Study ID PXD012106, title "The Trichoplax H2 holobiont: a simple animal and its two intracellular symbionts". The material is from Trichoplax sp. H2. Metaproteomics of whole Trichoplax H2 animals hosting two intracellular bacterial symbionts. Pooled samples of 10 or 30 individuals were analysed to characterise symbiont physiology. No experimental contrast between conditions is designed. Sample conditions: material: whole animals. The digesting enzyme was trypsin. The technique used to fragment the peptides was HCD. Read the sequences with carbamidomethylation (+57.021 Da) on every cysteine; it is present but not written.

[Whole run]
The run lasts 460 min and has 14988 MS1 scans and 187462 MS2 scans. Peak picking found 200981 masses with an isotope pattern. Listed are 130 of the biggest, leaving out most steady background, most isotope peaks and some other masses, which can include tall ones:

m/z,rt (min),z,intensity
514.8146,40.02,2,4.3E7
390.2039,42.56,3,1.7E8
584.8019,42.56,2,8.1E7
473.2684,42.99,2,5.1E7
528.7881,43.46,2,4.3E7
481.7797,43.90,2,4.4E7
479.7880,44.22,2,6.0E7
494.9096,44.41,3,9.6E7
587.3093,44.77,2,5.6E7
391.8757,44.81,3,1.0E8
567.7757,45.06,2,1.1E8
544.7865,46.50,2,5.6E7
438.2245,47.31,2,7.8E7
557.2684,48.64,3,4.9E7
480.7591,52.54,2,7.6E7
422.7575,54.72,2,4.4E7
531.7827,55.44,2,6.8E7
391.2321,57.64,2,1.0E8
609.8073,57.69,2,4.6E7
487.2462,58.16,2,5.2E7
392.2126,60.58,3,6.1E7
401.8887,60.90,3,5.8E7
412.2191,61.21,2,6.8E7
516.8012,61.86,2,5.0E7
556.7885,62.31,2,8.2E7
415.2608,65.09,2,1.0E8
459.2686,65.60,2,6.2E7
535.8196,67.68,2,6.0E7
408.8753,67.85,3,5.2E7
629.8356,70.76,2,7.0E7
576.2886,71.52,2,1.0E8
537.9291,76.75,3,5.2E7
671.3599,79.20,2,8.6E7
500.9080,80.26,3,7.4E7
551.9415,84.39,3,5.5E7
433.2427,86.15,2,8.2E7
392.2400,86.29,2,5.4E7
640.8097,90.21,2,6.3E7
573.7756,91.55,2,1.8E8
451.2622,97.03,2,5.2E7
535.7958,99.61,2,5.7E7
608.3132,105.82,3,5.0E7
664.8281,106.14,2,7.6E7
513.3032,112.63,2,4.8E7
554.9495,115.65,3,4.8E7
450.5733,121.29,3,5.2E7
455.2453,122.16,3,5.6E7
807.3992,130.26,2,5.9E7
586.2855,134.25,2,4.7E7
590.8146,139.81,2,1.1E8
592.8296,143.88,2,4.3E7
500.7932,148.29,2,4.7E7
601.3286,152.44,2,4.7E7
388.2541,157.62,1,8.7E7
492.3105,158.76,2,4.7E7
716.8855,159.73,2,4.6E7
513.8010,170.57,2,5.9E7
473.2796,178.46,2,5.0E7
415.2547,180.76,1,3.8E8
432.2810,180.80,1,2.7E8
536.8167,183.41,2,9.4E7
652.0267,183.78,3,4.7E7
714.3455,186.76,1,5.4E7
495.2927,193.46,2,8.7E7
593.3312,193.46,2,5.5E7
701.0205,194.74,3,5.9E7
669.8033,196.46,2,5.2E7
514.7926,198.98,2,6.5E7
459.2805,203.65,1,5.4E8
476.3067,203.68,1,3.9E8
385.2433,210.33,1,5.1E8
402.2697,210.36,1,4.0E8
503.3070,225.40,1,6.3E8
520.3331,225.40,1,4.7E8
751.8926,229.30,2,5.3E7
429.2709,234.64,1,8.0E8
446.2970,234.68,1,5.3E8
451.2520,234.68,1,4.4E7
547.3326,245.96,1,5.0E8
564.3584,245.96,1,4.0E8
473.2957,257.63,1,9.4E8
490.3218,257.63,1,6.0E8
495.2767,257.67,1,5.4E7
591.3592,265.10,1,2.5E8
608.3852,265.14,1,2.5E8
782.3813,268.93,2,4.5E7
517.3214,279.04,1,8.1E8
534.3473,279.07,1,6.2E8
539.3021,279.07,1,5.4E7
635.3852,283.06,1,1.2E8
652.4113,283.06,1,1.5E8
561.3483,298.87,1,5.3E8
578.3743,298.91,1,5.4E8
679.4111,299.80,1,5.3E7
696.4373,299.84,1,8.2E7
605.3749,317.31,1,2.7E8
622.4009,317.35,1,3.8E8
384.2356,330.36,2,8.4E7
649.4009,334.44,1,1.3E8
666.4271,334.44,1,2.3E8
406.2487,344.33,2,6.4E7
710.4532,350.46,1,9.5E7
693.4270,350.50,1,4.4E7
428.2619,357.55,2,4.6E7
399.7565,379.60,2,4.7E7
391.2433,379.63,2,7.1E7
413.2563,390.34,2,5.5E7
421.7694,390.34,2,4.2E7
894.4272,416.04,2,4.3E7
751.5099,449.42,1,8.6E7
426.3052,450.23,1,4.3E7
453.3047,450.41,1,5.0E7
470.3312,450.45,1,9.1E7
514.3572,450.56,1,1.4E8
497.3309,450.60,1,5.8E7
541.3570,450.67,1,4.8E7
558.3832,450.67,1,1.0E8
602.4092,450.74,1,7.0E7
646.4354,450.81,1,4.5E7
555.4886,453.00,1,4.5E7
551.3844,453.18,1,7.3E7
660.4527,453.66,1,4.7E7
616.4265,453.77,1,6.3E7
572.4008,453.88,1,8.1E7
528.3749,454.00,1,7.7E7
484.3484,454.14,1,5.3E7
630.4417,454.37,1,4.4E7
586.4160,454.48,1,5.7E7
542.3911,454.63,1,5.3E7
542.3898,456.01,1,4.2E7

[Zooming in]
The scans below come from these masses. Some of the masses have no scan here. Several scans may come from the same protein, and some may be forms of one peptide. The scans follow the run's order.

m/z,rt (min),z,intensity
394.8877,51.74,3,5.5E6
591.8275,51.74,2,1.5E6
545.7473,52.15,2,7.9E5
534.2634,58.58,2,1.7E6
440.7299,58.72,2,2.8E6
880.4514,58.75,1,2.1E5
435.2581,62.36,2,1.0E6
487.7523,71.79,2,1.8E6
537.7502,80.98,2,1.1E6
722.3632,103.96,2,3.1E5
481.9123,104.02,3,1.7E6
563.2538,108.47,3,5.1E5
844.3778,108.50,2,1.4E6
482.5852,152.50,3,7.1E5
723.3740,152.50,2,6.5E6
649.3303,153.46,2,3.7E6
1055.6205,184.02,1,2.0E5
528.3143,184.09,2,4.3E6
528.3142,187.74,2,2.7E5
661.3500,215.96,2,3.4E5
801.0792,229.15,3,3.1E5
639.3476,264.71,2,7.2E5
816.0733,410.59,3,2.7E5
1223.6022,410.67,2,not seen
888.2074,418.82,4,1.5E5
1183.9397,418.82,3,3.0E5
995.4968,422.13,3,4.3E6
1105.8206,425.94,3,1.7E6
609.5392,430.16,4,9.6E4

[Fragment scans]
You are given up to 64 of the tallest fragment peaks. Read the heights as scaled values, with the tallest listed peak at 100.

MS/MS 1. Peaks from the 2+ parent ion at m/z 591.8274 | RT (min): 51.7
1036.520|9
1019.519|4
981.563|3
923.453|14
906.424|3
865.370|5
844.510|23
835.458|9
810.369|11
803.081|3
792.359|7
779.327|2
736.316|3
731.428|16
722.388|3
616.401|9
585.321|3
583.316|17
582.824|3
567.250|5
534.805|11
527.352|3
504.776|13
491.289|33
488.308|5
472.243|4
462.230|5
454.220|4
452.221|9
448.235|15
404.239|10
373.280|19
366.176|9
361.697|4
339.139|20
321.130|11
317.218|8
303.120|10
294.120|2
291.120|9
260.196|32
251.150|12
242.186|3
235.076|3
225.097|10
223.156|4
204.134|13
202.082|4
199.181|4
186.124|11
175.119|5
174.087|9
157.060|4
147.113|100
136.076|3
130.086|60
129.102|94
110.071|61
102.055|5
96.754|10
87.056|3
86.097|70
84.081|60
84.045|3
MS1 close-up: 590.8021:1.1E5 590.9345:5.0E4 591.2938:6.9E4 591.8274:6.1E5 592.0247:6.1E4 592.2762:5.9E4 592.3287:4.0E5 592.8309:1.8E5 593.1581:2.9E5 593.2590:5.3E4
Suggested sequence: NSHLDKDIIK
Confidence in the match: high, 99%
Lower-ranked matches: none in contention
Peaks accounted for:
imm(K-NH3): 84.081
imm(L/I): 86.097
a1+: 87.056
imm(H): 110.071
y1-H2O+: 129.102
y1-NH3+: 130.086
y1+: 147.113
a2+: 174.087
b2+: 202.082
int HL-CO: 223.156
int SH: 225.097
y2-H2O+: 242.186
int HL: 251.150
y2+: 260.196
b3-H2O+: 321.130
b3+: 339.139
int HLD: 366.176
y3+: 373.280
b4+: 452.221
b8++: 462.230
y4+: 488.308
y8++: 491.289
y9++: 534.805
b5+: 567.250
parent-H2O++: 582.824
parent-NH3++: 583.316
y5+: 616.401
y6+: 731.428
b7-H2O+: 792.359
b7+: 810.369
y7+: 844.510
b8-NH3+: 906.424
b8+: 923.453
y8+: 981.563
b9-NH3+: 1019.519

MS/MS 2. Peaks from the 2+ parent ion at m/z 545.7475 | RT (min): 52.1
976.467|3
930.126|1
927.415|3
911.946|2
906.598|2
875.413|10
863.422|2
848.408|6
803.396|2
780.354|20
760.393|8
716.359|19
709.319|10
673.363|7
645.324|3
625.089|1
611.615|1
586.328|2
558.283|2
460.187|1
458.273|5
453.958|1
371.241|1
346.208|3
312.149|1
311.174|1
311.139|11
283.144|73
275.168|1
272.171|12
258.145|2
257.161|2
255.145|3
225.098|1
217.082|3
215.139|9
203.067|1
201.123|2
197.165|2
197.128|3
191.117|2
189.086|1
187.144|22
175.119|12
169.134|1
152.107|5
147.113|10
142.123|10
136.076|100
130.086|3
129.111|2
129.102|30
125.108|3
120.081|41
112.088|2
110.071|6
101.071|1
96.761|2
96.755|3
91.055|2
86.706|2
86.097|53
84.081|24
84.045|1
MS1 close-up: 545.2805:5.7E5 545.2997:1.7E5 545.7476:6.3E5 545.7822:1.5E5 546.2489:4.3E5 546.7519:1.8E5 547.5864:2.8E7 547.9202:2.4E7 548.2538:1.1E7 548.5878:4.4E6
Suggested sequence: YFASEM[Oxidation]AQK
Confidence in the match: high, 99%
Lower-ranked matches: none in contention
Peaks accounted for:
imm(E-H2O): 84.045
imm(K-NH3): 84.081
imm(Q): 101.071
imm(F): 120.081
y1-H2O+: 129.102
y1-NH3+: 130.086
imm(Y): 136.076
y1+: 147.113
int SE-CO: 189.086
int SE: 217.082
y2-H2O+: 257.161
y2-NH3+: 258.145
y2+: 275.168
a2+: 283.144
b2+: 311.139
y3+: 346.208
y5-CH4SO+: 558.283
y6-CH4SO+: 645.324
y6+: 709.319
y7-CH4SO+: 716.359
y7+: 780.354
y8-CH4SO+: 863.422
y8+: 927.415

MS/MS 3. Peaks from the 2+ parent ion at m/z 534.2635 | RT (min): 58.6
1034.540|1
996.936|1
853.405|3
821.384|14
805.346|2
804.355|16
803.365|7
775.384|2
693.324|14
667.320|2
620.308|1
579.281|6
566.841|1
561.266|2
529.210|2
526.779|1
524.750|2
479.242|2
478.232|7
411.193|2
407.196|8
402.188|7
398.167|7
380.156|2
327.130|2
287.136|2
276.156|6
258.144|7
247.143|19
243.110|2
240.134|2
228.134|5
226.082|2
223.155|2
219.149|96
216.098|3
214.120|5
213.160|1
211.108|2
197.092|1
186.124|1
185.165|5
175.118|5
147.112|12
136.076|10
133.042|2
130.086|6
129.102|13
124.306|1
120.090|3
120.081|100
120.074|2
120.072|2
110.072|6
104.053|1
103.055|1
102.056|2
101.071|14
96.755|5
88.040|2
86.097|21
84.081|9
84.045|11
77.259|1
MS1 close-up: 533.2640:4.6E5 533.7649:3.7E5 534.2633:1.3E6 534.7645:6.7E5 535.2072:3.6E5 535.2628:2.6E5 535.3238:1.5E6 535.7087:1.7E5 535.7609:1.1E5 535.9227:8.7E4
Suggested sequence: FVQNTAMEK
Confidence in the match: high, 99%
Lower-ranked matches: none in contention
Peaks accounted for:
imm(E-H2O): 84.045
imm(K-NH3): 84.081
imm(Q): 101.071
imm(E): 102.056
imm(M): 104.053
imm(F): 120.081
y1-H2O+: 129.102
y1-NH3+: 130.086
y1+: 147.112
int NT: 216.098
a2+: 219.149
int VQ: 228.134
int QN: 243.110
b2+: 247.143
y2-H2O+: 258.144
y2+: 276.156
int NTA: 287.136
y7-H2O++: 402.188
y3+: 407.196
y7++: 411.193
y4+: 478.232
y5-H2O+: 561.266
y5+: 579.281
y6+: 693.324
y7-H2O+: 803.365
y7-NH3+: 804.355
y7+: 821.384

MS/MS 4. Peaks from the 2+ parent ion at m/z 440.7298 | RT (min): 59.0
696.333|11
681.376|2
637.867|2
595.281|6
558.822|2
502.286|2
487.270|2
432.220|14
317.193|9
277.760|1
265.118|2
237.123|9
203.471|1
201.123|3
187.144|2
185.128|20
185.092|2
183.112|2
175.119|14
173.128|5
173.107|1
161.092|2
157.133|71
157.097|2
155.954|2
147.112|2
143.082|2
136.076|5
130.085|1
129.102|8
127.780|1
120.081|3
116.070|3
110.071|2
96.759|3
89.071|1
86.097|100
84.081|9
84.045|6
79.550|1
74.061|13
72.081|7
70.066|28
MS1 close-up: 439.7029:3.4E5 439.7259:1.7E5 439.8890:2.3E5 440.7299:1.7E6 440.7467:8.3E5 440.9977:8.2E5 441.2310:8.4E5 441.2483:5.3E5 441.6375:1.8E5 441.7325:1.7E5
Suggested sequence: AITYDAAR
Confidence in the match: high, 99%
Lower-ranked matches: none in contention
Peaks accounted for:
imm(T): 74.061
imm(L/I): 86.097
imm(Y): 136.076
int AA: 143.082
a2+: 157.133
y1+: 175.119
b2+: 185.128
int TY-CO: 237.123
int TY: 265.118
y3+: 317.193
y4+: 432.220
y5+: 595.281
y6+: 696.333

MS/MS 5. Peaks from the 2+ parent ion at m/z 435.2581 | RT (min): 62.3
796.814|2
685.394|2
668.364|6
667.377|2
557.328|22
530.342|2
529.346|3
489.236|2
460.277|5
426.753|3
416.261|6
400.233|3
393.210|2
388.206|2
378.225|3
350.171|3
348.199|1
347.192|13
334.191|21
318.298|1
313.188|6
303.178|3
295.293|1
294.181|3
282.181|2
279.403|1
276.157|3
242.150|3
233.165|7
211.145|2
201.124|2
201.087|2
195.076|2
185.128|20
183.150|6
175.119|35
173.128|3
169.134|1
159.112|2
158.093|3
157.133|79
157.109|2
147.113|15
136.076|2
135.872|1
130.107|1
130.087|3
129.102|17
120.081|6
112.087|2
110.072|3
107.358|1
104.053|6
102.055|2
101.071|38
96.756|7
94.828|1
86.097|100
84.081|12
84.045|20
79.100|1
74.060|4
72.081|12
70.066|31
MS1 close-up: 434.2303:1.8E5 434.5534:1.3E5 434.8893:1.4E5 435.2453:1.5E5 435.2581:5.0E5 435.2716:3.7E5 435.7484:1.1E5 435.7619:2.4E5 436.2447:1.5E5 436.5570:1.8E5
Suggested sequence: AIQPIAEK
Confidence in the match: high, 99%
Lower-ranked matches: none in contention
Peaks accounted for:
imm(P): 70.066
imm(E-H2O): 84.045
imm(K-NH3): 84.081
imm(L/I): 86.097
imm(Q): 101.071
imm(E): 102.055
y1-H2O+: 129.102
y1-NH3+: 130.087
y1-H2O+ M+1: 130.107
y1+: 147.113
a2+: 157.133
int PI-CO: 183.150
b2+: 185.128
int AE: 201.087
int PI: 211.145
int IQ: 242.150
y2+: 276.157
int PIA: 282.181
b3+: 313.188
y6-H2O++: 334.191
y3+: 347.192
b4-NH3+: 393.210
parent-NH3++: 426.753
y4+: 460.277
y5+: 557.328
y6-H2O+: 667.377
y6-NH3+: 668.364
y6+: 685.394

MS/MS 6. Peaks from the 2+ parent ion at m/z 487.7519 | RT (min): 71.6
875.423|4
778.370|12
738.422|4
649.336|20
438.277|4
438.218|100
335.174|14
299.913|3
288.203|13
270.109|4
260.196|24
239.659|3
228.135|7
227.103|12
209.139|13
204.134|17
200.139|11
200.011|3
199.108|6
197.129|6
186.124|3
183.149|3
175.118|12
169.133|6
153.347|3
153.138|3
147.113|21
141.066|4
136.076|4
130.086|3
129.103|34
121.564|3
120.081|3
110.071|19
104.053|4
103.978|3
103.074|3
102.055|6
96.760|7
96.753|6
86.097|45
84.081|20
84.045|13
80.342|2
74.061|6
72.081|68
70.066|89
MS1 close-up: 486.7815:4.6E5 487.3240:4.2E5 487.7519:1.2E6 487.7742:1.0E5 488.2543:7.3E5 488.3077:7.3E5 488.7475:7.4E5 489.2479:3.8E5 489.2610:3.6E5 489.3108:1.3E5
Suggested sequence: VPESNIMGK
Confidence in the match: high, 99%
Lower-ranked matches: none in contention
Peaks accounted for:
imm(P): 70.066
imm(V): 72.081
imm(E-H2O): 84.045
imm(K-NH3): 84.081
imm(L/I): 86.097
imm(E): 102.055
imm(M): 104.053
y1-H2O+: 129.103
y1-NH3+: 130.086
y1+: 147.113
a2+: 169.133
y2-H2O+: 186.124
b2+: 197.129
int PE-CO: 199.108
int NI-CO: 200.139
y2+: 204.134
int PE: 227.103
int NI: 228.135
y3+: 335.174
y8++: 438.218
y6+: 649.336
y7+: 778.370
y8+: 875.423

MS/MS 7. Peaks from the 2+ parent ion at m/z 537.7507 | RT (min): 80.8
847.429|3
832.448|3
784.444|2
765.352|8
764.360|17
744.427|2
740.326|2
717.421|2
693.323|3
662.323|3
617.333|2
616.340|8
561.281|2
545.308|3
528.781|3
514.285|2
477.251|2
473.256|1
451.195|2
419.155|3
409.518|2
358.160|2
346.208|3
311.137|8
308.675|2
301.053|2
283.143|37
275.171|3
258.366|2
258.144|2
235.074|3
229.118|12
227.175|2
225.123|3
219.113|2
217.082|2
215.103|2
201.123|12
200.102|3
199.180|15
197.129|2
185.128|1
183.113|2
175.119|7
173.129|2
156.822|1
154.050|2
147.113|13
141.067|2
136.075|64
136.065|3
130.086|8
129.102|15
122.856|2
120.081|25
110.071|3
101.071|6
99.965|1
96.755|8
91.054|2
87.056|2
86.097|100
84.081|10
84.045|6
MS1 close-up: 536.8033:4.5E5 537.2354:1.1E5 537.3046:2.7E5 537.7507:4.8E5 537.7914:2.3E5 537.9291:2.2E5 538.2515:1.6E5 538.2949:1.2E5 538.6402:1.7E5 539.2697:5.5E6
Against scan 2, the neutral mass is about 15.99 Da lighter. Shared peaks include that scan's b2+, y1+, y2+ and y3+. Shifted by that mass: that scan's y6+ to 693.323, y7+ to 764.360.
Suggested sequence: YFASEMAQK
Confidence in the match: high, 99%
Lower-ranked matches: none in contention
Peaks accounted for:
imm(E-H2O): 84.045
imm(K-NH3): 84.081
imm(Q): 101.071
imm(F): 120.081
y1-H2O+: 129.102
y1-NH3+: 130.086
imm(Y): 136.075
y1+: 147.113
y2-NH3+: 258.144
y2+: 275.171
a2+: 283.143
b2+: 311.137
y3+: 346.208
b4-H2O+: 451.195
y4+: 477.251
y6+: 693.323
y7+: 764.360

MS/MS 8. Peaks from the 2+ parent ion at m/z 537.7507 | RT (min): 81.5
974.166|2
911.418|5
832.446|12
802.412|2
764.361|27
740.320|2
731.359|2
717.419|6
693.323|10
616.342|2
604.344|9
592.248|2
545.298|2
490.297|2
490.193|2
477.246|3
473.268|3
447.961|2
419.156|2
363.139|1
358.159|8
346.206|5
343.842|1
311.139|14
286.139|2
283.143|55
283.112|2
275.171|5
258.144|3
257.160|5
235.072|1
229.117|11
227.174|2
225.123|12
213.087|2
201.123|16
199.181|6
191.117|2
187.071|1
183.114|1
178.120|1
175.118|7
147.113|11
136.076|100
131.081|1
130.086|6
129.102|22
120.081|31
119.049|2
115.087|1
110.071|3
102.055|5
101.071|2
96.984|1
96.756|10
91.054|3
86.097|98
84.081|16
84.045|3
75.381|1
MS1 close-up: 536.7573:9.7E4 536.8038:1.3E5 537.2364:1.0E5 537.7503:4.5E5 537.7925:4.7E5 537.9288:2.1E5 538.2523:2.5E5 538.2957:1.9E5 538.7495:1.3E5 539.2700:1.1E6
The same precursor as scan 7. Shared peaks include that scan's b2+, y1+, y2+, y3+, y4+, y6+ and y7+.
Suggested sequence: YFASEMAQK
Confidence in the match: high, 99%
Lower-ranked matches: none in contention
Peaks accounted for:
imm(E-H2O): 84.045
imm(K-NH3): 84.081
imm(Q): 101.071
imm(E): 102.055
imm(F): 120.081
y1-H2O+: 129.102
y1-NH3+: 130.086
imm(Y): 136.076
y1+: 147.113
y2-H2O+: 257.160
y2-NH3+: 258.144
y2+: 275.171
a2+: 283.143
b2+: 311.139
y3+: 346.206
int ASEM: 419.156
y4+: 477.246
y6+: 693.323
y7+: 764.361
y8+: 911.418

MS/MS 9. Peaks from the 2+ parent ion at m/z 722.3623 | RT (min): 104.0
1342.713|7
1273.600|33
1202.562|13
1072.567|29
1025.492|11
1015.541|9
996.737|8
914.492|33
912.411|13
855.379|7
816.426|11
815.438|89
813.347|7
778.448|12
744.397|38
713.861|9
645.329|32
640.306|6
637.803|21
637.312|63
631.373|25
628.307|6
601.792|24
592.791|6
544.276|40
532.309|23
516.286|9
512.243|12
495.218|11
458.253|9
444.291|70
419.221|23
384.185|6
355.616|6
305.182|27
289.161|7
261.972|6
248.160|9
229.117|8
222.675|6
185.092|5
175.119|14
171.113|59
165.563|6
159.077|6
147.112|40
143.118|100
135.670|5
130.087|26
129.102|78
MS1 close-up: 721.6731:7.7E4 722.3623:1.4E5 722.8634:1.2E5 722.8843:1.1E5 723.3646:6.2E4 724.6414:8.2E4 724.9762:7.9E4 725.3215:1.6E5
Suggested sequence: AVADGDHFVLNGTK
Confidence in the match: high, 99%
Lower-ranked matches: none in contention
Peaks accounted for:
y1-H2O+: 129.102
y1-NH3+: 130.087
a2+: 143.118
y1+: 147.112
int GT: 159.077
b2+: 171.113
y2+: 248.160
y3+: 305.182
y4+: 419.221
y8++: 458.253
y5+: 532.309
y10++: 544.276
y11-H2O++: 592.791
y11++: 601.792
y12-H2O++: 628.307
y6+: 631.373
y12++: 637.312
b13-H2O++: 640.306
parent-NH3++: 713.861
y7+: 778.448
b8+: 813.347
b9+: 912.411
b10+: 1025.492
y11+: 1202.562
y12+: 1273.600
Apparently also in the isolation window: VGTNGTVAVENINR (2+, m/z 722.38): y1+ 175.119, y2+ 289.161, y4+ 516.286, y5+ 645.329, y6+ 744.397, y7+ 815.438, y9+ 1015.541, y10+ 1072.567

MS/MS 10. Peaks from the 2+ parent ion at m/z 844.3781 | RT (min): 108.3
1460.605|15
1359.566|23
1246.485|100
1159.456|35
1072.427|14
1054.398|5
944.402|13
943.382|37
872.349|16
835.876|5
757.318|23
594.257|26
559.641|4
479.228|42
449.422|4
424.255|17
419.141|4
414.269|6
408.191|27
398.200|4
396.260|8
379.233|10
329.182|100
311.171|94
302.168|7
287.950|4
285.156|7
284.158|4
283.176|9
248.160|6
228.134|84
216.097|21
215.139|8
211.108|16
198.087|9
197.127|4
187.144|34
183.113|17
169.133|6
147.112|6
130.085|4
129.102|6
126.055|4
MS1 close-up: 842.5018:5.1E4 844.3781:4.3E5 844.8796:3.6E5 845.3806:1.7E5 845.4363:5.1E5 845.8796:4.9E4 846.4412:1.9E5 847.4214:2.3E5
Suggested sequence: INTISSEADYDACTK
Confidence in the match: high, 99%
Lower-ranked matches: none in contention
Peaks accounted for:
y1-H2O+: 129.102
y1-NH3+: 130.085
y1+: 147.112
int TI-CO: 187.144
int TI-H2O: 197.127
int NT-H2O: 198.087
b2-NH3+: 211.108
int TI: 215.139
int NT: 216.097
b2+: 228.134
y2+: 248.160
b3-H2O+: 311.171
b3+: 329.182
y3+: 408.191
b4-H2O+: 424.255
y4+: 479.228
y5+: 594.257
y6+: 757.318
y7+: 872.349
y8+: 943.382
y9+: 1072.427
y10+: 1159.456
y11+: 1246.485
y12+: 1359.566

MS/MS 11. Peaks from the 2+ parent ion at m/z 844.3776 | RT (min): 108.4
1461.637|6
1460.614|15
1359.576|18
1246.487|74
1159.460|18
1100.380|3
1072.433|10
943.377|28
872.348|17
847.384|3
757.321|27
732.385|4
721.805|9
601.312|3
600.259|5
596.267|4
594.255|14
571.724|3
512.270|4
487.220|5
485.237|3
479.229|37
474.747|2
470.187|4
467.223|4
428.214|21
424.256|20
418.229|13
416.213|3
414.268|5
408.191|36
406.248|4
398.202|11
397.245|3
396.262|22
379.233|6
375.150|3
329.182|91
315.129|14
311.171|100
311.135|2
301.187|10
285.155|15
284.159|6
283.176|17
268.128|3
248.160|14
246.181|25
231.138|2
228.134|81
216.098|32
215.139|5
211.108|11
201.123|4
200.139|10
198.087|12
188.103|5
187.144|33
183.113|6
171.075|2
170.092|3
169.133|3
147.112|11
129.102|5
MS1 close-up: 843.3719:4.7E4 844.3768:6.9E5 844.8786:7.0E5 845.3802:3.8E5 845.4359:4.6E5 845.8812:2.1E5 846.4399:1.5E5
Same precursor as scan 10 and at about the same time. The peaks in common include that scan's y5+, y6+, y7+, y8+, y9+, y10+, y11+ and y12+.
Suggested sequence: INTISSEADYDACTK
Confidence in the match: high, 99%
Lower-ranked matches: none in contention
Peaks accounted for:
y1-H2O+: 129.102
y1+: 147.112
int IS-H2O: 183.113
int TI-CO: 187.144
int NT-CO: 188.103
int NT-H2O: 198.087
a2+: 200.139
int IS: 201.123
b2-NH3+: 211.108
int TI: 215.139
int NT: 216.098
b2+: 228.134
y2-NH3+: 231.138
y2+: 248.160
a3+: 301.187
b3-H2O+: 311.171
b3+: 329.182
int SSEA: 375.150
y3+: 408.191
int NTIS: 416.213
b4-H2O+: 424.256
y4+: 479.229
b5-NH3+: 512.270
y10-NH3++: 571.724
y5+: 594.255
y13-H2O++: 721.805
y6+: 757.321
y7+: 872.348
y8+: 943.377
y9+: 1072.433
y10+: 1159.460
y11+: 1246.487
y12+: 1359.576
y13+: 1460.614

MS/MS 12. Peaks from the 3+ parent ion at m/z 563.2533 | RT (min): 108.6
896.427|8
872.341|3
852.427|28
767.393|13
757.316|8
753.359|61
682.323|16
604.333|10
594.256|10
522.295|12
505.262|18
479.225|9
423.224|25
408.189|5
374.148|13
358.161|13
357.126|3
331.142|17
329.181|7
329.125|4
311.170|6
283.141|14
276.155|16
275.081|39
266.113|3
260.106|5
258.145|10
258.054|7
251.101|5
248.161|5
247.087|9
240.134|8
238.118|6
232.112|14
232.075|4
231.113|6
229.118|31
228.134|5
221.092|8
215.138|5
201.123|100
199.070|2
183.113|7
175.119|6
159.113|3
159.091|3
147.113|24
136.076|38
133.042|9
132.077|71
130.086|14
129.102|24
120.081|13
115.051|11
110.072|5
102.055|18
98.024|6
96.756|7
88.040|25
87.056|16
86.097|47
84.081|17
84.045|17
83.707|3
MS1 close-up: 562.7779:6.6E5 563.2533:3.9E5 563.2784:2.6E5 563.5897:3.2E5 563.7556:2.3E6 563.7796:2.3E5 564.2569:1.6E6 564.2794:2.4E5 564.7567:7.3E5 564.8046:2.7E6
The same neutral mass as scan 11, at another charge and at about the same time. Shared peaks include scan 11's b3+, y1+, y2+, y3+, y4+, y5+, y6+ and y7+.
Suggested sequence: INTISSEADYDACTK
Confidence in the match: high, 99%
Lower-ranked matches: none in contention
Peaks accounted for:
imm(E-H2O): 84.045
imm(K-NH3): 84.081
imm(L/I): 86.097
imm(N): 87.056
imm(D): 88.040
imm(E): 102.055
y1-H2O+: 129.102
y1-NH3+: 130.086
imm(C(cam)): 133.042
imm(Y): 136.076
y1+: 147.113
b2+: 228.134
y4-H2O++: 231.113
y2+: 248.161
b3-H2O+: 311.170
b3+: 329.181
y3+: 408.189
y4+: 479.225
y5+: 594.256
y6+: 757.316
y7+: 872.341
Apparently also in the isolation window: NCVACVFEK (2+, m/z 563.75): b2+ 275.081, y2+ 276.155, b3+ 374.148, y3+ 423.224, y5+ 682.323, y6+ 753.359, y7+ 852.427

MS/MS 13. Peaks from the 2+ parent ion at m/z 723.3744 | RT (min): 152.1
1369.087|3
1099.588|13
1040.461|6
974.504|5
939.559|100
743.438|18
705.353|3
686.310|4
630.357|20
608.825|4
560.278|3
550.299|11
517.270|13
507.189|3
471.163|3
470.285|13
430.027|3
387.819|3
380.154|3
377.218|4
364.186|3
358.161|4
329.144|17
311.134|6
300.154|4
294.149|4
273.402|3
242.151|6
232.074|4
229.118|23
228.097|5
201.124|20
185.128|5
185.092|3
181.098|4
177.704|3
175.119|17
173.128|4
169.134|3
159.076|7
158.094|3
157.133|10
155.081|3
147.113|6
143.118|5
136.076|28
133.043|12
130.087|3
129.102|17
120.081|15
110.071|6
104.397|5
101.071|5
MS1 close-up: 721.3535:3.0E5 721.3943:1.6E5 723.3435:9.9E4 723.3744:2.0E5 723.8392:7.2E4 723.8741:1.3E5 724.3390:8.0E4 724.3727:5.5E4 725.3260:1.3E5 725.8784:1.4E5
Suggested sequence: ASSTCPVILENVR
Confidence in the match: high, 99%
Lower-ranked matches: none in contention
Peaks accounted for:
imm(C(cam)): 133.043
y1-NH3+: 158.094
b2+: 159.076
y1+: 175.119
b3-H2O+: 228.097
b4-H2O+: 329.144
y8++: 470.285
b5+: 507.189
y4+: 517.270
y9++: 550.299
y5+: 630.357
y6+: 743.438
y8+: 939.559
y9+: 1099.588

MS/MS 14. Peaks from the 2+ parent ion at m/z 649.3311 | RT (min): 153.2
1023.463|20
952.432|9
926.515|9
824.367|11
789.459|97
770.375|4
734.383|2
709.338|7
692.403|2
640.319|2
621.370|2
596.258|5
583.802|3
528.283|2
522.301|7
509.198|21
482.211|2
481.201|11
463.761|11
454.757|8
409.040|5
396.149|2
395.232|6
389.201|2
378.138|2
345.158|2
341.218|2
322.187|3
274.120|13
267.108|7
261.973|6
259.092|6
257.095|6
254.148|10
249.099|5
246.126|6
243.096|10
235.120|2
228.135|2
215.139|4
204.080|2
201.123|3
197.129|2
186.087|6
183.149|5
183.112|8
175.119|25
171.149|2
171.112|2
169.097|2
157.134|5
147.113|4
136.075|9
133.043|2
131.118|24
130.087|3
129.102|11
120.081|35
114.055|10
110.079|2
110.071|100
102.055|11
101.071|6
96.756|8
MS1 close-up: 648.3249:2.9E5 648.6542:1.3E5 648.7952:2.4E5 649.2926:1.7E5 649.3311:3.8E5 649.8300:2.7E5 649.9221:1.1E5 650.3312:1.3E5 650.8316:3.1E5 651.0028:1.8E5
Suggested sequence: [Acetyl]-AEEHPAVTVFR
Confidence in the match: high, 99%
Lower-ranked matches: none in contention
Peaks accounted for:
imm(E): 102.055
imm(H): 110.071
b1+: 114.055
imm(F): 120.081
int PA: 169.097
int AV: 171.112
y1+: 175.119
int VT-H2O: 183.112
int VT: 201.123
int HP: 235.120
b2+: 243.096
int EH-H2O: 249.099
int EE: 259.092
int EH: 267.108
y2+: 322.187
int EEH-H2O: 378.138
y7++: 395.232
int EEH: 396.149
y8-H2O++: 454.757
y8++: 463.761
a4+: 481.201
b4+: 509.198
y4+: 522.301
y9++: 528.283
y10-H2O++: 583.802
y5+: 621.370
parent-H2O++: 640.319
y6+: 692.403
y7+: 789.459
y8+: 926.515

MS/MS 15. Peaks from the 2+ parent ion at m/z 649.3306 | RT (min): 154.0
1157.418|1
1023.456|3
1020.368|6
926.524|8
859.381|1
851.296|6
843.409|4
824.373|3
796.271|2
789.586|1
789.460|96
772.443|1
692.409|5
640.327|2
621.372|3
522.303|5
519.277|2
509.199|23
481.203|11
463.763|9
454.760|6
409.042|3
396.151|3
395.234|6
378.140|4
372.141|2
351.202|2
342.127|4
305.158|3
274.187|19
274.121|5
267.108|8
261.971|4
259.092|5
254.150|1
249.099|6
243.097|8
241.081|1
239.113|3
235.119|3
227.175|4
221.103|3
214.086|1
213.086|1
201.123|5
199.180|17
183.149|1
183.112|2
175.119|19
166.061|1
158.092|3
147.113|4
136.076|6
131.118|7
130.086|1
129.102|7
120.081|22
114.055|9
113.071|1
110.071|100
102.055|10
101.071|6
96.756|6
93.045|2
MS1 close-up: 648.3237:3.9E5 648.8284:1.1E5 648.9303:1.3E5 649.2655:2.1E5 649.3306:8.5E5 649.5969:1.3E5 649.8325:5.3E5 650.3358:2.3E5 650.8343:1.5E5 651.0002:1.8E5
Same precursor as scan 14. Shared peaks include that scan's y1+, y4+, y5+, y6+, y7+, y7++, y8+ and y8++.
Suggested sequence: [Acetyl]-AEEHPAVTVFR
Confidence in the match: high, 99%
Lower-ranked matches: none in contention
Peaks accounted for:
imm(E): 102.055
imm(H): 110.071
b1+: 114.055
imm(F): 120.081
y1-NH3+: 158.092
y1+: 175.119
int VT-H2O: 183.112
int VT: 201.123
int HP: 235.119
int EH-CO: 239.113
int EE-H2O: 241.081
b2+: 243.097
int EH-H2O: 249.099
int EE: 259.092
int EH: 267.108
y2-NH3+: 305.158
b3+: 372.141
int EEH-H2O: 378.140
y7++: 395.234
int EEH: 396.151
y8-H2O++: 454.760
y8++: 463.763
a4+: 481.203
b4+: 509.199
y9-H2O++: 519.277
y4+: 522.303
y5+: 621.372
parent-H2O++: 640.327
y6+: 692.409
y7+: 789.460
y8+: 926.524

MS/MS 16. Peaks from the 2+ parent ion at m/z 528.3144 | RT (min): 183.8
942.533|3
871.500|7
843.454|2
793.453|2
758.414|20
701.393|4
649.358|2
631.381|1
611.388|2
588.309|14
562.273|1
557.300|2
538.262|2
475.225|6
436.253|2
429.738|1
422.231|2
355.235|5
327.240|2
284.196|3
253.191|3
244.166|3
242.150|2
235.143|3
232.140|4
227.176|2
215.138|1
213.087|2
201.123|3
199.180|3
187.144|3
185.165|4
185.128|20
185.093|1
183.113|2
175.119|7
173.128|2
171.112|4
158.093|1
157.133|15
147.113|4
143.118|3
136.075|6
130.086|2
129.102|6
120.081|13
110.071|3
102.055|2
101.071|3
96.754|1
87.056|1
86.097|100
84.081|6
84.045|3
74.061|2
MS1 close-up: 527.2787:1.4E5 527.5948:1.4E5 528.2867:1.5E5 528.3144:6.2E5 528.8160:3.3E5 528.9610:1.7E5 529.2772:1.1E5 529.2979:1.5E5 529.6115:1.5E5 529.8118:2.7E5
Suggested sequence: IAIGILNEGR
Confidence in the match: high, 99%
Lower-ranked matches: none in contention
Peaks accounted for:
imm(E-H2O): 84.045
imm(L/I): 86.097
imm(N): 87.056
imm(E): 102.055
int IG-CO: 143.118
a2+: 157.133
y1-NH3+: 158.093
int IG: 171.112
y1+: 175.119
b2+: 185.128
int IL-CO: 199.180
int IL: 227.176
y2+: 232.140
int AIG: 242.150
int IGI: 284.196
a4+: 327.240
b4+: 355.235
y8++: 436.253
y4+: 475.225
y5+: 588.309
y6+: 701.393
y7+: 758.414
y8+: 871.500
y9+: 942.533

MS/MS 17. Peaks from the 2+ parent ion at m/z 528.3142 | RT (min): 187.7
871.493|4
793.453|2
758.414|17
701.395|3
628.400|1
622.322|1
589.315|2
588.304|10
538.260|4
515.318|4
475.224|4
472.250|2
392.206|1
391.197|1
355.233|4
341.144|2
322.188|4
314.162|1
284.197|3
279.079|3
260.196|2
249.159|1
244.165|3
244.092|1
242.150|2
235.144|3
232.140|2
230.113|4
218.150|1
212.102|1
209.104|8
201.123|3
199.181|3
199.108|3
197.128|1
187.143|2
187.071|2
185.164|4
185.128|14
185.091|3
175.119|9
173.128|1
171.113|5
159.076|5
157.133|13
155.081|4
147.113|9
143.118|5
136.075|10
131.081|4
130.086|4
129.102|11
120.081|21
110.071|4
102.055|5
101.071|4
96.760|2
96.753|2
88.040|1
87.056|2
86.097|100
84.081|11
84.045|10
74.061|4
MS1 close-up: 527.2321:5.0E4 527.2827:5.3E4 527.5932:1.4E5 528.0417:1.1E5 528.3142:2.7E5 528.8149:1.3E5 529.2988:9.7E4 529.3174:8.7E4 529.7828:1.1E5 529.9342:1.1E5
Same precursor as scan 16, but 4 min later. The peaks in common include that scan's b4+, y1+, y2+, y4+, y5+, y6+, y7+ and y8+.
Suggested sequence: IAIGILNEGR
Confidence in the match: high, 99%
Lower-ranked matches: none in contention
Peaks accounted for:
imm(E-H2O): 84.045
imm(L/I): 86.097
imm(N): 87.056
imm(E): 102.055
int IG-CO: 143.118
a2+: 157.133
int EG-CO: 159.076
int IG: 171.113
y1+: 175.119
b2+: 185.128
int EG: 187.071
y2+: 232.140
int AIG: 242.150
int NE: 244.092
int IGI: 284.197
b4+: 355.233
y4+: 475.224
y5+: 588.304
y6+: 701.395
y7+: 758.414
y8+: 871.493

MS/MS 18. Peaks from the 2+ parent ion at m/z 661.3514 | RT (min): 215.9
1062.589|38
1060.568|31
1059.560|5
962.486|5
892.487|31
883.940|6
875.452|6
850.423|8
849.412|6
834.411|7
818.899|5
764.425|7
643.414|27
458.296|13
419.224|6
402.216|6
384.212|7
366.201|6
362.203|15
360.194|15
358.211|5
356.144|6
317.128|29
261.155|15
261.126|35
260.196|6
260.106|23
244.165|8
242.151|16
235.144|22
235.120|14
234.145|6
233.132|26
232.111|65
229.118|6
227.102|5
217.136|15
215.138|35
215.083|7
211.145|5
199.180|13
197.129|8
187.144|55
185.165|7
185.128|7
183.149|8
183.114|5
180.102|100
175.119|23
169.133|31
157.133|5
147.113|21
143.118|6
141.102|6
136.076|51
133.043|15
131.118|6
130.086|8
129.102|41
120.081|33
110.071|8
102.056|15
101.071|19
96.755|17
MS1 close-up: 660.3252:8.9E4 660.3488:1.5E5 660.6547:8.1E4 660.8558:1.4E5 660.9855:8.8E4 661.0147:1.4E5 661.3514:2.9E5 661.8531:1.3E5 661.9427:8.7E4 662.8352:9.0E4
Suggested sequence: CVGIQYIEAIR
Confidence in the match: high, 99%
Lower-ranked matches: none in contention
Peaks accounted for:
imm(Q): 101.071
imm(E): 102.056
a1+: 133.043
imm(Y): 136.076
y1+: 175.119
a2+: 232.111
b2+: 260.106
b3+: 317.128
y6+: 764.425
b7+: 834.411
y7-NH3+: 875.452
y7+: 892.487
y9+: 1062.589

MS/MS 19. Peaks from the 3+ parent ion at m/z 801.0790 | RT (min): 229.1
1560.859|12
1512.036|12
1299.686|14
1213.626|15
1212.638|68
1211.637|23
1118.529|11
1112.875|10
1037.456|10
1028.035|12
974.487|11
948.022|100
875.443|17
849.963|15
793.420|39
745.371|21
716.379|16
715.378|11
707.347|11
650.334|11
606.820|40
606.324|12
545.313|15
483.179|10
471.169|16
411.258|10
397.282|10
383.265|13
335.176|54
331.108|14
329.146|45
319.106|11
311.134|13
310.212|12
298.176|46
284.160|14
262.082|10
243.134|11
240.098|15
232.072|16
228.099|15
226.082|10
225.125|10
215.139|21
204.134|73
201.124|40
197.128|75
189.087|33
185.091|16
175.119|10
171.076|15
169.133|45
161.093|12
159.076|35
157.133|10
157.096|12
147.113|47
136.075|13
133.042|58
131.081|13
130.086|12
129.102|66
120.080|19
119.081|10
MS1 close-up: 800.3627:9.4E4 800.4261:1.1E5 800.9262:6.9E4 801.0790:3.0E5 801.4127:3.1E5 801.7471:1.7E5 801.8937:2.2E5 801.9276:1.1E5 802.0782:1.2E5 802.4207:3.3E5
Compared with scan 13, this peptide measures about 955.48 Da heavier. Recurring here: that scan's b2+. Shifted by that mass, divided by the ion's charge: scan 13's y8++ to 948.022 (y17++ here), y9++ to 1028.035 (y18++ here).
Suggested sequence: ASSTCPVILENVRVPESNIMGK
Confidence in the match: fairly high, 90%
Lower-ranked matches: none in contention
Peaks accounted for:
y1-H2O+: 129.102
y1-NH3+: 130.086
a2+: 131.081
imm(C(cam)): 133.042
y1+: 147.113
b2+: 159.076
int ST-CO: 161.093
int PV-CO: 169.133
int ST-H2O: 171.076
int ST: 189.087
int PV: 197.128
y2+: 204.134
int LE-CO: 215.139
int LE-H2O: 225.125
b3-H2O+: 228.099
int LE: 243.134
int PVI: 310.212
b4-H2O+: 329.146
y3+: 335.176
y11-NH3++: 606.820
y14++: 793.420
y15++: 849.963
y17++: 948.022
y9+: 974.487
y18++: 1028.035
y11-NH3+: 1212.638

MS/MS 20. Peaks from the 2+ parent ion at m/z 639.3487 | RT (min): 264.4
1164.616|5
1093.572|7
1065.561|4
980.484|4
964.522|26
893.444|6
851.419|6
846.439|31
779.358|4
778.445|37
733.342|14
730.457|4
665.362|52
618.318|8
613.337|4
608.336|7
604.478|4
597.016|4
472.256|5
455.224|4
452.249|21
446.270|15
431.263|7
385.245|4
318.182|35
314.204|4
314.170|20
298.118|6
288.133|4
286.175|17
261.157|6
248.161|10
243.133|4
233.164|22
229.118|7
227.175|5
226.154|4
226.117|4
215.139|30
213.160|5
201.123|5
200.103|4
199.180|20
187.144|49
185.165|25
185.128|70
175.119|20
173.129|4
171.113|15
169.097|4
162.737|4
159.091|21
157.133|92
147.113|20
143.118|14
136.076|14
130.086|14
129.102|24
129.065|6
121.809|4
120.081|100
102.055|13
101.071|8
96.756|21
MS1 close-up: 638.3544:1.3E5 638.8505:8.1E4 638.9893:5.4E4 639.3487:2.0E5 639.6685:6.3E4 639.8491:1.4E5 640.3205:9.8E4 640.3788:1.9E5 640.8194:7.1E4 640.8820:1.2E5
Suggested sequence: ALEWLGGVGFTK
Confidence in the match: high, 99%
Lower-ranked matches: none in contention
Peaks accounted for:
imm(E): 102.055
imm(F): 120.081
y1-H2O+: 129.102
y1-NH3+: 130.086
int LG-CO: 143.118
y1+: 147.113
a2+: 157.133
imm(W): 159.091
int LG: 171.113
b2+: 185.128
int LE-CO: 215.139
int LE: 243.133
y2+: 248.161
a3+: 286.175
b3+: 314.170
y4+: 452.249
y6+: 608.336
b5+: 613.337
y7+: 665.362
y8+: 778.445
y9+: 964.522
y10+: 1093.572

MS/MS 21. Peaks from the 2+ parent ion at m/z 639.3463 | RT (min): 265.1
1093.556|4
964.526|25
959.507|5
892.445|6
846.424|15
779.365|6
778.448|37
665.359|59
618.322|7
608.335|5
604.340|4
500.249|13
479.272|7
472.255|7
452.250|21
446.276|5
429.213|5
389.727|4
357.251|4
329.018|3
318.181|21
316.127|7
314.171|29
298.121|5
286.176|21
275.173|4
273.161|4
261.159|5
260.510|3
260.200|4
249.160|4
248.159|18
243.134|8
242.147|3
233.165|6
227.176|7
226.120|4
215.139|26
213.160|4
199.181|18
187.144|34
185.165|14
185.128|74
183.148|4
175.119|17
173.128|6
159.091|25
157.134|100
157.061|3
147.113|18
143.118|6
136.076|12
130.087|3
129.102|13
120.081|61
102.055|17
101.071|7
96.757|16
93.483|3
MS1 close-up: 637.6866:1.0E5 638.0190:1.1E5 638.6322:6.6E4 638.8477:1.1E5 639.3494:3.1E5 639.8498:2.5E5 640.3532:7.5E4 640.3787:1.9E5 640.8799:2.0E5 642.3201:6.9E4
Same precursor as scan 20. Shared peaks include scan 20's y1+, y2+, y4+, y6+, y7+, y8+, y9+ and y10+.
Suggested sequence: ALEWLGGVGFTK
Confidence in the match: high, 99%
Lower-ranked matches: none in contention
Peaks accounted for:
imm(E): 102.055
imm(F): 120.081
y1-H2O+: 129.102
y1-NH3+: 130.087
y1+: 147.113
a2+: 157.134
imm(W): 159.091
b2+: 185.128
int LE-CO: 215.139
int LE: 243.134
y2+: 248.159
a3+: 286.176
b3+: 314.171
int EW: 316.127
y8++: 389.727
int LEW: 429.213
y4+: 452.250
a4+: 472.255
b4+: 500.249
y6+: 608.335
y7+: 665.359
y8+: 778.448
y9+: 964.526
y10+: 1093.556

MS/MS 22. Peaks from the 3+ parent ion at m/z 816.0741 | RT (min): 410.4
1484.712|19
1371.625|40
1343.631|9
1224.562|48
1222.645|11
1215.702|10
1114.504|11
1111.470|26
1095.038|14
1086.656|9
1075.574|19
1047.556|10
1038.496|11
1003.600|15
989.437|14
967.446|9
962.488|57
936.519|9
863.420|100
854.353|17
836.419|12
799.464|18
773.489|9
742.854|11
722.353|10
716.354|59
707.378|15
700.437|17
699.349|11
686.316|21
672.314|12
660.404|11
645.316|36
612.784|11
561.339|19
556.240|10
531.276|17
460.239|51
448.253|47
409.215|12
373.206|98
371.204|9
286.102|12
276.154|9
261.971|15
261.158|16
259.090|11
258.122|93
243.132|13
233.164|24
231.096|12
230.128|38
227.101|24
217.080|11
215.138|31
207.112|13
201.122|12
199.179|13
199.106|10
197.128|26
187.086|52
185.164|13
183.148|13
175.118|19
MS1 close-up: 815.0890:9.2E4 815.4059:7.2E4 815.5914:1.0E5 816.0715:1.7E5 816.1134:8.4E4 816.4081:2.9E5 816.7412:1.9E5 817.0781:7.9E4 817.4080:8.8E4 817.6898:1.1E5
Suggested sequence: AWISNSEHADIFLVFANASPEK
Confidence in the match: high, 99%
Lower-ranked matches: none in contention
Peaks accounted for:
int PE-CO: 199.106
int IS: 201.122
int SE: 217.080
int PE: 227.101
a2+: 230.128
int IF-CO: 233.164
b2+: 258.122
int IF: 261.158
y2+: 276.154
b3+: 371.204
y3+: 373.206
y4+: 460.239
y5+: 531.276
b10++: 556.240
b11++: 612.784
y6+: 645.316
b12++: 686.316
y7+: 716.354
b13++: 742.854
y8+: 863.420
y9+: 962.488
y19++: 1038.496
y10+: 1075.574
y20++: 1095.038
b10+: 1111.470
y11+: 1222.645
b11+: 1224.562
a12+: 1343.631
b12+: 1371.625
b13+: 1484.712

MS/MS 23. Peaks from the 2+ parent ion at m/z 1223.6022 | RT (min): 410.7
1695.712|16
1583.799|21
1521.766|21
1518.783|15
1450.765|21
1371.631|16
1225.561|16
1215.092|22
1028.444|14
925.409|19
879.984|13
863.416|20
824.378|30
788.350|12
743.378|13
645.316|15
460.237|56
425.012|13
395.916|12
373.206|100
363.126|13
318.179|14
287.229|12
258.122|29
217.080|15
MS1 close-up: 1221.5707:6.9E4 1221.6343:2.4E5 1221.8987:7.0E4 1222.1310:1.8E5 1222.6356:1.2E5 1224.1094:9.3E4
Same neutral mass as scan 22, at another charge and at about the same time. Shared peaks include scan 22's b2+, b12+, y3+, y4+, y6+ and y8+.
Suggested sequence: AWISNSEHADIFLVFANASPEK
Confidence in the match: fairly high, 90%
Lower-ranked matches: none in contention
Peaks accounted for:
int SE: 217.080
b2+: 258.122
int VFA: 318.179
y3+: 373.206
y4+: 460.237
y6+: 645.316
b7+: 788.350
y8+: 863.416
b8+: 925.409
parent-NH3++: 1215.092
b12+: 1371.631
y13+: 1450.765
y14+: 1521.766
b14+: 1583.799

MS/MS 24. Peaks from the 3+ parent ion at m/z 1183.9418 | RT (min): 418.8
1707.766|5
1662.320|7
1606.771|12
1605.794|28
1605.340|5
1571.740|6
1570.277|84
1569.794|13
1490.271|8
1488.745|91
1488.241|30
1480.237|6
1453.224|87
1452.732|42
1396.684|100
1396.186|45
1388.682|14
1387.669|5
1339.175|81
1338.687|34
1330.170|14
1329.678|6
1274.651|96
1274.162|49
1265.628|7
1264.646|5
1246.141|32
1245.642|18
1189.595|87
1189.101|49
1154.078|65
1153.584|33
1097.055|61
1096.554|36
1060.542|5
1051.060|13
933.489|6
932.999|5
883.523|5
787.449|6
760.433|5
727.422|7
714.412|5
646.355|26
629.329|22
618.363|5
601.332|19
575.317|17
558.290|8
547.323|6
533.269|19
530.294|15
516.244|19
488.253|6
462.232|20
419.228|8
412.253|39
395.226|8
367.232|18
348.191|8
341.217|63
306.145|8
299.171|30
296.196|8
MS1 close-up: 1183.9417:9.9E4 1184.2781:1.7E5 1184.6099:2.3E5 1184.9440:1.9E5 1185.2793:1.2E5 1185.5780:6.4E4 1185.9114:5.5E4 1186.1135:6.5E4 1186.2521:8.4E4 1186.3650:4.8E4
Suggested sequence: LNIAYALDEGLANPTEEFIVYNSERPIWGVR
Confidence in the match: fairly high, 90%
Lower-ranked matches: none in contention
Peaks accounted for:
int NIA: 299.171
int AYA: 306.145
b3+: 341.217
int IAY: 348.191
b4-NH3+: 395.226
b4+: 412.253
int IAYA: 419.228
int NIAY: 462.232
a5+: 547.323
b5-NH3+: 558.290
b5+: 575.317
a6+: 618.363
b6-NH3+: 629.329
b6+: 646.355
y6+: 727.422
y7+: 883.523
y15++: 932.999
b10+: 1060.542
y18++: 1096.554
y18++ M+1: 1097.055
y19++: 1153.584
y19++ M+1: 1154.078
y20++: 1189.101
y20++ M+1: 1189.595
y21++: 1245.642
y21++ M+1: 1246.141
y22-NH3++: 1265.628
y22++: 1274.162
y23-H2O++: 1329.678
y23-NH3++: 1330.170
y23++: 1338.687
y24-NH3++: 1387.669
y24++: 1396.186
y24++ M+1: 1396.684
y25++: 1452.732
y25++ M+1: 1453.224
y26++: 1488.241
y26++ M+1: 1488.745
y27++: 1569.794

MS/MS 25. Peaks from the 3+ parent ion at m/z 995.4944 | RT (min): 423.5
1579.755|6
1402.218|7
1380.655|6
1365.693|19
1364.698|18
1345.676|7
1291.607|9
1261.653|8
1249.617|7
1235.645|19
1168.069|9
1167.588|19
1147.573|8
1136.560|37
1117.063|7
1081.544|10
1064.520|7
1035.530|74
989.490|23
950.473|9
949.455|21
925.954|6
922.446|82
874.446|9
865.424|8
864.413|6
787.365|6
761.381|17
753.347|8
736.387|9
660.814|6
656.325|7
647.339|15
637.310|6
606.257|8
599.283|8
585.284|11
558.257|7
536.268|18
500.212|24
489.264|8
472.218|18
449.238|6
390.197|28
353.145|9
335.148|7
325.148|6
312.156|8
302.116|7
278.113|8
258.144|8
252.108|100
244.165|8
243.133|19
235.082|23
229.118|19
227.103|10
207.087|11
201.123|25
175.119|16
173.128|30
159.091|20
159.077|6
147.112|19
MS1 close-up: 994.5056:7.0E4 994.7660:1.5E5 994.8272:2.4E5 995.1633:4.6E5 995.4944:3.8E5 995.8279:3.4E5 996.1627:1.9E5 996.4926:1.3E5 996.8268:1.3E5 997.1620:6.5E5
Suggested sequence: QYTSLLNEPSSAIEAMLFDLNSAVNEK
Confidence in the match: fairly high, 90%
Lower-ranked matches: none in contention
Peaks accounted for:
y1+: 147.112
y2-H2O+: 258.144
y3+: 390.197
y4+: 489.264
y6+: 647.339
y7+: 761.381
y8+: 874.446
b8+: 949.455
y9+: 989.490
y10+: 1136.560
b12+: 1291.607
Apparently also in the isolation window: HNPEQEKEVLDWIETVIGESLSGSSAK (3+, m/z 994.83): b2+ 252.108, y6+ 536.268, b5+ 606.257, y9+ 865.424, y10+ 922.446, y11+ 1035.530, y13+ 1235.645

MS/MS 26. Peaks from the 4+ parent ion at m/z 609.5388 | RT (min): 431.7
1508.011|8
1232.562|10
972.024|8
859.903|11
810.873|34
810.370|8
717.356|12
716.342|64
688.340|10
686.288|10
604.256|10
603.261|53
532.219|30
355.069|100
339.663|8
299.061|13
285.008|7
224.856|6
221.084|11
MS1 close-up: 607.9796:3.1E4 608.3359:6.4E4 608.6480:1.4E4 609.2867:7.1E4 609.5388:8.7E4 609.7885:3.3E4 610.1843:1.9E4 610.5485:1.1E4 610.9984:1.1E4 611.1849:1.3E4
Suggested sequence: not identified

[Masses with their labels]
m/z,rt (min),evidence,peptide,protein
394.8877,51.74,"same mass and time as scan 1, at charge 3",NSHLDKDIIK,"Short/branched chain specific acyl-CoA dehydrogenase, mitochondrial (B3S2X4)"
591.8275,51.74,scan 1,NSHLDKDIIK,"Short/branched chain specific acyl-CoA dehydrogenase, mitochondrial (B3S2X4)"
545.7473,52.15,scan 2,YFASEM[Oxidation]AQK,"Short/branched chain specific acyl-CoA dehydrogenase, mitochondrial (B3S2X4)"
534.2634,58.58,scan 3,FVQNTAMEK,N-acyl-aliphatic-L-amino acid amidohydrolase (B3RWV3)
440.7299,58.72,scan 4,AITYDAAR,"Short/branched chain specific acyl-CoA dehydrogenase, mitochondrial (B3S2X4)"
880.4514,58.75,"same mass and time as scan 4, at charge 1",AITYDAAR,"Short/branched chain specific acyl-CoA dehydrogenase, mitochondrial (B3S2X4)"
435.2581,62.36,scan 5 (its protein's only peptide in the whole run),AIQPIAEK,Large ribosomal subunit protein bL17m (B3SCT2) (rests on one peptide)
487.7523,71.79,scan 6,VPESNIMGK,"Short/branched chain specific acyl-CoA dehydrogenase, mitochondrial (B3S2X4)"
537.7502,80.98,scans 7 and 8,YFASEMAQK,"Short/branched chain specific acyl-CoA dehydrogenase, mitochondrial (B3S2X4)"
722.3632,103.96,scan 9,AVADGDHFVLNGTK,"Short/branched chain specific acyl-CoA dehydrogenase, mitochondrial (B3S2X4)"
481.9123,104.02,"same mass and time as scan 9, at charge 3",AVADGDHFVLNGTK,"Short/branched chain specific acyl-CoA dehydrogenase, mitochondrial (B3S2X4)"
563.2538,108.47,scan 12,INTISSEADYDACTK,N-acyl-aliphatic-L-amino acid amidohydrolase (B3RWV3)
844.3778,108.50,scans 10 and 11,INTISSEADYDACTK,N-acyl-aliphatic-L-amino acid amidohydrolase (B3RWV3)
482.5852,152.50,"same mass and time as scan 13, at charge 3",ASSTCPVILENVR,"Short/branched chain specific acyl-CoA dehydrogenase, mitochondrial (B3S2X4)"
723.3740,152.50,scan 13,ASSTCPVILENVR,"Short/branched chain specific acyl-CoA dehydrogenase, mitochondrial (B3S2X4)"
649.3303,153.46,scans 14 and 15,[Acetyl]-AEEHPAVTVFR,N-acyl-aliphatic-L-amino acid amidohydrolase (B3RWV3)
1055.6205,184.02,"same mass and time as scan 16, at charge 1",IAIGILNEGR,"Short/branched chain specific acyl-CoA dehydrogenase, mitochondrial (B3S2X4)"
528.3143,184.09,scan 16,IAIGILNEGR,"Short/branched chain specific acyl-CoA dehydrogenase, mitochondrial (B3S2X4)"
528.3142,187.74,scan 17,IAIGILNEGR,"Short/branched chain specific acyl-CoA dehydrogenase, mitochondrial (B3S2X4)"
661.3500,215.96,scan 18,CVGIQYIEAIR,N-acyl-aliphatic-L-amino acid amidohydrolase (B3RWV3)
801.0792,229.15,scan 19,ASSTCPVILENVRVPESNIMGK,"Short/branched chain specific acyl-CoA dehydrogenase, mitochondrial (B3S2X4)"
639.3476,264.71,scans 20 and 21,ALEWLGGVGFTK,"Short/branched chain specific acyl-CoA dehydrogenase, mitochondrial (B3S2X4)"
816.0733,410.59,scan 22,AWISNSEHADIFLVFANASPEK,"Short/branched chain specific acyl-CoA dehydrogenase, mitochondrial (B3S2X4)"
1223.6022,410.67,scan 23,AWISNSEHADIFLVFANASPEK,"Short/branched chain specific acyl-CoA dehydrogenase, mitochondrial (B3S2X4)"
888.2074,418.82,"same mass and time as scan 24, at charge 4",LNIAYALDEGLANPTEEFIVYNSERPIWGVR,N-acyl-aliphatic-L-amino acid amidohydrolase (B3RWV3)
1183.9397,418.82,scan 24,LNIAYALDEGLANPTEEFIVYNSERPIWGVR,N-acyl-aliphatic-L-amino acid amidohydrolase (B3RWV3)
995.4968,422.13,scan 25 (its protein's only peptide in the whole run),QYTSLLNEPSSAIEAMLFDLNSAVNEK,Uncharacterized protein (B3S4C2) (rests on one peptide)
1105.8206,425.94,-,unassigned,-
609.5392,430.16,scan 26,unassigned,-

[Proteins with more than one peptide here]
- Scans 1, 2, 4, 6, 7, 8, 9, 13, 16, 17, 19, 20, 21, 22 and 23: 10 peptides of Short/branched chain specific acyl-CoA dehydrogenase, mitochondrial (TRIADDRAFT_58518, B3S2X4, Trichoplax adhaerens). These scans cover residues 24-33, 130-165, 195-216, 223-232, 286-293, 310-318 and 323-334 of its 370 residues.
- Scans 3, 10, 11, 12, 14, 15, 18 and 24: 5 peptides of N-acyl-aliphatic-L-amino acid amidohydrolase (TRIADDRAFT_50344, B3RWV3, Trichoplax adhaerens). These scans cover residues 2-12, 17-31, 111-121, 162-192 and 205-213 of its 396 residues.